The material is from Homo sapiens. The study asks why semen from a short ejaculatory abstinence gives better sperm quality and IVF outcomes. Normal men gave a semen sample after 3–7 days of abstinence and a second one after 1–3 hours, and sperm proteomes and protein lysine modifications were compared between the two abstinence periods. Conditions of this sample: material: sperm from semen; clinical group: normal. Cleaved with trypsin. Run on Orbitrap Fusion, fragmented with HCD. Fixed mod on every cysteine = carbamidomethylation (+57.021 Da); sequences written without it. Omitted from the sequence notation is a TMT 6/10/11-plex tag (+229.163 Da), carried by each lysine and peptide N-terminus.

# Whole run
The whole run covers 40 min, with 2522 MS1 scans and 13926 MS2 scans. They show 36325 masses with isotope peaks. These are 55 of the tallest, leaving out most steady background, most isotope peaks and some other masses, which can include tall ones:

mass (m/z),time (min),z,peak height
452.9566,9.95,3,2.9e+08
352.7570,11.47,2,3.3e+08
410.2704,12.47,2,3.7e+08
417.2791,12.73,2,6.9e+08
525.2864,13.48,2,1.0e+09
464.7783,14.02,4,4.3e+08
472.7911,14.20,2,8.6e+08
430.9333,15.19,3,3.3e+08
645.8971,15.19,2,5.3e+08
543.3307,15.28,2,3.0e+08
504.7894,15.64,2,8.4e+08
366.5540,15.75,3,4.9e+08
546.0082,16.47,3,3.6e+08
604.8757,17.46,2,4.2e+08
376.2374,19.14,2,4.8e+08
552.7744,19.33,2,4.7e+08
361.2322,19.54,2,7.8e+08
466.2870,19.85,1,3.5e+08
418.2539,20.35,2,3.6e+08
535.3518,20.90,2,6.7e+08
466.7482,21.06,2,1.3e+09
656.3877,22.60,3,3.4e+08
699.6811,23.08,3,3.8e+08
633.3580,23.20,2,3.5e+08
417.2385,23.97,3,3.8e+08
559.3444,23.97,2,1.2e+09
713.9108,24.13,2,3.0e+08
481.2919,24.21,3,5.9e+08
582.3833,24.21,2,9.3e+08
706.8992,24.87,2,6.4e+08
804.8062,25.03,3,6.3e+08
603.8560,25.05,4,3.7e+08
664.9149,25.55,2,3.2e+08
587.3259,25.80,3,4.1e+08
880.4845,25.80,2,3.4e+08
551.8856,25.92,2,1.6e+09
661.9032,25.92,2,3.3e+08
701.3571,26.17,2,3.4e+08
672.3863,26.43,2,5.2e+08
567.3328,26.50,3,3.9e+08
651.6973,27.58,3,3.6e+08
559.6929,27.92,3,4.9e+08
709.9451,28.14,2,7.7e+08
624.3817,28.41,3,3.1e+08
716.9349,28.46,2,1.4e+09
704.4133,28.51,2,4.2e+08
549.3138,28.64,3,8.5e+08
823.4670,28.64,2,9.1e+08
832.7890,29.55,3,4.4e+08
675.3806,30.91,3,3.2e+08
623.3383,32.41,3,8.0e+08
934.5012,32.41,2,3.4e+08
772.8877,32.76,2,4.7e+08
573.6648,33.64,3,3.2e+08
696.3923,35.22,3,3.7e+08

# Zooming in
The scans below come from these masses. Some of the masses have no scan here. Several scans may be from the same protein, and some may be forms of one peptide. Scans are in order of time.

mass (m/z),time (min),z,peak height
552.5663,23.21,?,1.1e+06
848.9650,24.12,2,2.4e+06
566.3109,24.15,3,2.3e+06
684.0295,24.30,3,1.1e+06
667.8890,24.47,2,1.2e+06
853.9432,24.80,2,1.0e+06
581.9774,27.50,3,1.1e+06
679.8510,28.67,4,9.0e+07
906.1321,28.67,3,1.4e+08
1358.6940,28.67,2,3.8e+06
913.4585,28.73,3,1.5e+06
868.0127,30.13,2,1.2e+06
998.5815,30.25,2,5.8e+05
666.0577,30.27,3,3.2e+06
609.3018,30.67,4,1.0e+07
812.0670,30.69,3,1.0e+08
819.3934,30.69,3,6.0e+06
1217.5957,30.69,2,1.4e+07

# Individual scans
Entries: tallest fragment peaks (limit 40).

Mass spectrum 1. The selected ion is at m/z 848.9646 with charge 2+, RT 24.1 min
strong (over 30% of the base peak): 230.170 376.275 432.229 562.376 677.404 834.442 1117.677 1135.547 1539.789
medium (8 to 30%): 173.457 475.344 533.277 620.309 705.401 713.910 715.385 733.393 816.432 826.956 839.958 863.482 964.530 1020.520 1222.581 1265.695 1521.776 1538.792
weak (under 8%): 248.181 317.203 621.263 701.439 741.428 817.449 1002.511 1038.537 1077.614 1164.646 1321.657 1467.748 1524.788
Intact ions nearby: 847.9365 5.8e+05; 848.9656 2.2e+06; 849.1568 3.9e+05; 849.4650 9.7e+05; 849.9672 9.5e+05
Best candidate: SDTSLTWN[+0.9840]SVK 0.99
Ions assigned: y1 +K = 376.275, y2 +V = 475.344, y3 +S = 562.376, y4 +N[+0.9840] = 677.404, y5 +W = 863.482, y6 +T = 964.530, y7 +L = 1077.614, y8 +S = 1164.646, y9 +T = 1265.695, b1 +S = 317.203, b2 +D = 432.229, b3 +T = 533.277, b4 +S = 620.309, b5 +L = 733.393, b6 +T = 834.442, b7 +W = 1020.520, b8 +N[+0.9840] = 1135.547, b9 +S = 1222.581, b10 +V = 1321.657, b5-H2O = 715.385, b6-H2O = 816.432, b7-H2O = 1002.511, a5 = 705.401, precursor-H2O^2 = 839.958, tag ion = 230.170

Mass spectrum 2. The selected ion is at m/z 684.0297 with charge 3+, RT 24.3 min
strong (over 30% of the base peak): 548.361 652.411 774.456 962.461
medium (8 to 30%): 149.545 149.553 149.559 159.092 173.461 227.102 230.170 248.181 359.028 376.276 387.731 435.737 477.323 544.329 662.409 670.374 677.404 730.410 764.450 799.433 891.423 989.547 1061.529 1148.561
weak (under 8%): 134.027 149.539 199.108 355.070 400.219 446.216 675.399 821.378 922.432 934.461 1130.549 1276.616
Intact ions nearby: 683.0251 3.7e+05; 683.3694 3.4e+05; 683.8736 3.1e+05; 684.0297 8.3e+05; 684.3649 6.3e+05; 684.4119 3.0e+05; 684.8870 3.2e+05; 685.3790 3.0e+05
Best candidate: SVQ[+0.9840]WCAVSQPEATK 0.25 or something else 0.75
Ions assigned: y1 +K = 376.276, y2 +T = 477.323, y3 +A = 548.361, y4 +E = 677.404, y5 +P = 774.456, y5^2 = 387.731, y7 +SQ = 989.547, b5 = 891.423, b6 +A = 962.461, b7 +V = 1061.529, b8 +S = 1148.561, b9 +Q = 1276.616, b8-H2O = 1130.549, a6 = 934.461, internal PE-CO = 199.108, internal PE = 227.102, immonium W = 159.092, tag ion = 230.170

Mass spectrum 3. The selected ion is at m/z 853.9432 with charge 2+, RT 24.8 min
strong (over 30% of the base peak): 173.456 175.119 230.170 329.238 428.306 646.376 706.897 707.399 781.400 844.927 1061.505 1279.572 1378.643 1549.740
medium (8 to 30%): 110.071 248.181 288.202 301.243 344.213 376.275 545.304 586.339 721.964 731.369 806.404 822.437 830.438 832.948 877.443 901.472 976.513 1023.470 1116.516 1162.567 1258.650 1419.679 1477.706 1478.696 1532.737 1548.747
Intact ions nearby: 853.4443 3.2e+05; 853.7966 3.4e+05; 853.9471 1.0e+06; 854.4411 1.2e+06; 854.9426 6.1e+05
Best candidate: VVW[+31.9898]CAVGEQELR 0.90
Ions assigned: y1 +R = 175.119, y2 +L = 288.202, y4 +QE = 545.304, y6 +GE = 731.369, y7 +V = 830.438, y8 +A = 901.472, y9 +C = 1061.505, y10 +W[+31.9898] = 1279.572, y11 +V = 1378.643, b1 +V = 329.238, b2 +V = 428.306, b3 +W[+31.9898] = 646.376, b4 +C = 806.404, b5 +A = 877.443, b6 +V = 976.513, b8 +GE = 1162.567, b10 +QE = 1419.679, a1 = 301.243, precursor-H2O^2 = 844.927, tag ion = 230.170

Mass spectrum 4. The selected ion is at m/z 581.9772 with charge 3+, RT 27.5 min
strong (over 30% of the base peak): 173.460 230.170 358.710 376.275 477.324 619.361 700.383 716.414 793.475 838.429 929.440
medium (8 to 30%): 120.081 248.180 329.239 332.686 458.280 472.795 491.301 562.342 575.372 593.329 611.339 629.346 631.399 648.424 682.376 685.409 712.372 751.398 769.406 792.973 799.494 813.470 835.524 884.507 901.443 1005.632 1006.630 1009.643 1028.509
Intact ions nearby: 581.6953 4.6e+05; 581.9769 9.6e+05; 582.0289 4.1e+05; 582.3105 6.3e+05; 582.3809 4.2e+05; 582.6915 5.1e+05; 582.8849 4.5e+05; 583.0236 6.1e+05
Best candidate: FFSASCVPGADK 0.99
Ions assigned: y1 +K = 376.275, y2 +D = 491.301, y3 +A = 562.342, y4 +G = 619.361, y5 +P = 716.414, y5^2 = 358.710, b3 +FFS = 611.339, b4 +A = 682.376, b5 +S = 769.406, b6 +C = 929.440, b7 +V = 1028.509, b3-H2O = 593.329, b5-H2O = 751.398, a6 = 901.443, immonium F = 120.081, tag ion = 230.170

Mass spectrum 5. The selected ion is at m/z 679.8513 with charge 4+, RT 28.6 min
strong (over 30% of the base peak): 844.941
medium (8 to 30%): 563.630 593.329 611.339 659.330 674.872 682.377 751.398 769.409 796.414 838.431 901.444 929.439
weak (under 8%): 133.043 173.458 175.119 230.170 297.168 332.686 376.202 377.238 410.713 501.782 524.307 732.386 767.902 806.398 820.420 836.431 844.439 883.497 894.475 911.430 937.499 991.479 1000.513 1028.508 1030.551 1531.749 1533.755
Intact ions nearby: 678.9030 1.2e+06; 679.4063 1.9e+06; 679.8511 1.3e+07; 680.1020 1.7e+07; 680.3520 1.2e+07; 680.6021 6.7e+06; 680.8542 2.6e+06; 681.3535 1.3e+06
Against scan 4, the neutral mass is about 972.47 Da heavier. Recurring here: that scan's b3, b4, b5, b6 and b7. Shifted by that mass, divided by the ion's charge: scan 4's y5^2 to 844.941 (y13^2 here).
Best candidate: FFSASCVPGADKGQFPNLCR 0.99
Ions assigned: y1 +R = 175.119, y5 = 659.330, y6 +F = 806.398, y8 +GQ = 991.479, y9^2 +K = 674.872, y10^2 +D = 732.386, y11^2 +A = 767.902, y12^2 +G = 796.414, y13^2 +P = 844.941, y13^3 = 563.630, y14^2 +V = 894.475, b1 +F = 377.238, b2 +F = 524.307, b3 +S = 611.339, b4 +A = 682.377, b5 +S = 769.409, b6 +C = 929.439, b7 +V = 1028.508, y13-NH3^2 = 836.431, b3-H2O = 593.329, b5-H2O = 751.398, b6-H2O = 911.430, a6 = 901.444, a7 = 1000.513, immonium C(cam) = 133.043, tag ion = 230.170

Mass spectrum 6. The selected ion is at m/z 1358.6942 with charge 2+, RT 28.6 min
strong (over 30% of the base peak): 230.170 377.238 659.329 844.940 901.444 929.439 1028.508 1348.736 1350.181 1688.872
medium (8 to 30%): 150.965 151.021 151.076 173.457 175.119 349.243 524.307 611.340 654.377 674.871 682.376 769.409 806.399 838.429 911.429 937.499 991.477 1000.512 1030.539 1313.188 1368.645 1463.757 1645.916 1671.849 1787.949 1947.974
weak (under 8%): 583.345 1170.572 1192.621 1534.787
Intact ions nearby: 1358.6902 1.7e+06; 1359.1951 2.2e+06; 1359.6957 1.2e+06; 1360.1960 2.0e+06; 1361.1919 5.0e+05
Same neutral mass as scan 5, at another charge and at about the same time. The peaks in common include scan 5's b5, b6, b7, y1, y5, y6, y8 and y13^2.
Best candidate: FFSASCVPGADKGQFPNLCR 0.99
Ions assigned: y1 +R = 175.119, y5 = 659.329, y6 +F = 806.399, y8 +GQ = 991.477, y9 +K = 1348.736, y10 +D = 1463.757, y11 +A = 1534.787, y13 +PG = 1688.872, y13^2 = 844.940, y14 +V = 1787.949, y15 +C = 1947.974, y19^2 = 1170.572, b1 +F = 377.238, b2 +F = 524.307, b3 +S = 611.340, b4 +A = 682.376, b5 +S = 769.409, b6 +C = 929.439, b7 +V = 1028.508, b11 = 1368.645, y13-NH3 = 1671.849, b6-H2O = 911.429, a1 = 349.243, a3 = 583.345, a4 = 654.377, a6 = 901.444, a7 = 1000.512, precursor-NH3^2 = 1350.181, tag ion = 230.170

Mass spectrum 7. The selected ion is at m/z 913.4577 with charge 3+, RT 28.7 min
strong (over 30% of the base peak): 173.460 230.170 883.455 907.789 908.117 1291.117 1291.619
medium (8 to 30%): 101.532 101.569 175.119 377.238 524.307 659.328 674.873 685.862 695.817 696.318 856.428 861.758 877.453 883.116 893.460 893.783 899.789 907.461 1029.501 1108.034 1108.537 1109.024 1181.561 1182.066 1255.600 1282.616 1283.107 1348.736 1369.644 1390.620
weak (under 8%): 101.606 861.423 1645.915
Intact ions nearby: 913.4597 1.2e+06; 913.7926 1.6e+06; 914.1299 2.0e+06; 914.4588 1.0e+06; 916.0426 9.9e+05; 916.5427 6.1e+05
Best candidate: FFSASCVPGADKGQFPNLCR, carrying a sodium ion in place of a proton (+21.982 Da) at an undetermined site 0.40 or something else 0.60
Ions assigned: y1 +R = 175.119, y5 = 659.328, y9 = 1348.736, y9^2 = 674.873, y18^2 = 1108.034, y19^2 +F = 1181.561, b1 +F = 377.238, b2 +F = 524.307, b11 = 1390.620, b19^2 = 1282.616, precursor-H2O^3 = 907.461, precursor-NH3^3 = 907.789, tag ion = 230.170, precursor-NH3^3 isotope = 908.117, y18^2 isotope = 1108.537, b19^2 isotope = 1283.107

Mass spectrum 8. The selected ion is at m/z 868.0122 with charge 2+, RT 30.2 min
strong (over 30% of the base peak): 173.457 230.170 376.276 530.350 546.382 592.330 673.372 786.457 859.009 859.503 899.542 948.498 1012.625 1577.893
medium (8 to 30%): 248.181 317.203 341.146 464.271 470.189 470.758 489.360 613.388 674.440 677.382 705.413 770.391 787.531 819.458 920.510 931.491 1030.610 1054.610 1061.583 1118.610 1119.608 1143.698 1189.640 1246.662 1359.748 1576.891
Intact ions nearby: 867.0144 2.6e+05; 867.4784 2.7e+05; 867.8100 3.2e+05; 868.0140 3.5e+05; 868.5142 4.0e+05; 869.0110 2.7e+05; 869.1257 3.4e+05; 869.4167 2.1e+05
Best candidate: SFQLNELQGLK 0.99
Ions assigned: y1 +K = 376.276, y2 +L = 489.360, y3 +G = 546.382, y4 +Q = 674.440, y5 +L = 787.531, y7 +NE = 1030.610, y8 +L = 1143.698, b1 +S = 317.203, b2 +F = 464.271, b3 +Q = 592.330, b4 +L = 705.413, b5 +N = 819.458, b6 +E = 948.498, b7 +L = 1061.583, b8 +Q = 1189.640, b9 +G = 1246.662, b10 +L = 1359.748, y6-NH3 = 899.542, a6 = 920.510, precursor-H2O^2 = 859.009, precursor-NH3^2 = 859.503, tag ion = 230.170

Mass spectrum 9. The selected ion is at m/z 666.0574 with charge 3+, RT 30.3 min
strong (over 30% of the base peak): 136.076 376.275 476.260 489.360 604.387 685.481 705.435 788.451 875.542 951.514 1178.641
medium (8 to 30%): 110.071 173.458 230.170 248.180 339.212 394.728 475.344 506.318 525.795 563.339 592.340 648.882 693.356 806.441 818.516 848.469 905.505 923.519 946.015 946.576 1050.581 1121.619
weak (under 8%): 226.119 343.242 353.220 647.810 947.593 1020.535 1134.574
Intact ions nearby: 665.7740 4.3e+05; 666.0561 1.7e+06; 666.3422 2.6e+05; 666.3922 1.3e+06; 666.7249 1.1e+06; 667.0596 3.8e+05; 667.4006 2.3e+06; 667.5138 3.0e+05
Best candidate: YLGPQYVAGITN[+0.9840]LK 0.99
Ions assigned: y1 +K = 376.275, y2 +L = 489.360, y3 +N[+0.9840] = 604.387, y4 +T = 705.435, y4^2 = 353.220, y5 +I = 818.516, y6 +G = 875.542, y7 +A = 946.576, b2 +YL = 506.318, b3 +G = 563.339, b5 +PQ = 788.451, b6 +Y = 951.514, b7 +V = 1050.581, b8 +A = 1121.619, b9 +G = 1178.641, a6 = 923.519, internal PQ = 226.119, immonium Y = 136.076, tag ion = 230.170

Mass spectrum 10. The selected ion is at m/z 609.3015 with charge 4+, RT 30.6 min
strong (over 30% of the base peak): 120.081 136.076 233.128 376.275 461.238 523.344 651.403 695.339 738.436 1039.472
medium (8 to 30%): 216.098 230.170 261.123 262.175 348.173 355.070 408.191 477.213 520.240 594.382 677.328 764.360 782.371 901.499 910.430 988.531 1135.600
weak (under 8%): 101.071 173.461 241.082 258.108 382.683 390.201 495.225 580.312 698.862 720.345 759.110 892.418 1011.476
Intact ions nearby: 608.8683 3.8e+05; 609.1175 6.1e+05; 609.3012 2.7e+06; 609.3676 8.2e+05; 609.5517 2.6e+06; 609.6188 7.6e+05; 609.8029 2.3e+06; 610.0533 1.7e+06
Best candidate: CAFSSQEPYFSYSGAFK 0.99
Ions assigned: y1 +K = 376.275, y2 +F = 523.344, y2^2 = 262.175, y3 +A = 594.382, y4 +G = 651.403, y5 +S = 738.436, y6 +Y = 901.499, y7 +S = 988.531, y8 +F = 1135.600, b1 +C = 390.201, b2 +A = 461.238, b4 +FS = 695.339, b5 +S = 782.371, b6 +Q = 910.430, b7 +E = 1039.472, b4-H2O = 677.328, b5-H2O = 764.360, b6-H2O = 892.418, a3 = 580.312, a7 = 1011.476, internal SQ = 216.098, internal PY-CO = 233.128, internal QE = 258.108, internal PY = 261.123, internal PYF = 408.191, internal PYFS = 495.225, immonium Q = 101.071, immonium F = 120.081, immonium Y = 136.076, tag ion = 230.170

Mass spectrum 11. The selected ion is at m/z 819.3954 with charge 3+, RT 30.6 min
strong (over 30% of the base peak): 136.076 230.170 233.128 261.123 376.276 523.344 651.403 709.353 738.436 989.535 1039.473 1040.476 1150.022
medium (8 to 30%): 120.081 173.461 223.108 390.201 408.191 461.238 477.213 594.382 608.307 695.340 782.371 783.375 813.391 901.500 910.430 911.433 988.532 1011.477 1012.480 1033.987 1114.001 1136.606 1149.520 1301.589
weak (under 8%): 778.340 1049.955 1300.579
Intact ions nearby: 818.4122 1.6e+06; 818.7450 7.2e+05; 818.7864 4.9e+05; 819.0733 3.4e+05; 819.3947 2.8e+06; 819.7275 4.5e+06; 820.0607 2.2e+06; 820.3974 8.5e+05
Best candidate: not identified

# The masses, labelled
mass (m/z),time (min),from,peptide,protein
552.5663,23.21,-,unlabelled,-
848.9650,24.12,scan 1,SDTSLTWN[+0.9840]SVK,LTF
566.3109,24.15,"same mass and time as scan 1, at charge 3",SDTSLTWN[+0.9840]SVK,LTF
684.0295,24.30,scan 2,SVQ[+0.9840]WCAVSQPEATK (only a guess),"LTF, if the peptide is right"
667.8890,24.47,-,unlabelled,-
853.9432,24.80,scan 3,VVW[+31.9898]CAVGEQELR,LTF
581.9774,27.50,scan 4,FFSASCVPGADK,LTF
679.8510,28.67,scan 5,FFSASCVPGADKGQFPNLCR,LTF
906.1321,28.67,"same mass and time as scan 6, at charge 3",FFSASCVPGADKGQFPNLCR,LTF
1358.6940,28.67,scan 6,FFSASCVPGADKGQFPNLCR,LTF
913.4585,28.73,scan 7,FFSASCVPGADKGQFPNLCR with a sodium ion in place of a proton (+21.982 Da) (unlocalised) (only a guess),"LTF, if the peptide is right"
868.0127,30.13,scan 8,SFQLNELQGLK,LTF
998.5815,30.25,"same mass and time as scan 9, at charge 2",YLGPQYVAGITN[+0.9840]LK,LTF
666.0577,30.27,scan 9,YLGPQYVAGITN[+0.9840]LK,LTF
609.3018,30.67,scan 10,CAFSSQEPYFSYSGAFK,LTF
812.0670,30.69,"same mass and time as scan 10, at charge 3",CAFSSQEPYFSYSGAFK,LTF
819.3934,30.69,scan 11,unlabelled,-
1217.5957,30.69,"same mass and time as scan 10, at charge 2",CAFSSQEPYFSYSGAFK,LTF

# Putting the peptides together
- Scans 1, 3, 4, 5, 6, 8, 9 and 10: 7 peptides of Lactotransferrin (LTF, P02788). These scans cover residues 122-132, 171-190, 200-216, 364-375, 463-473 and 681-694 of its 710 residues. Scans 2 and 7 may belong here too.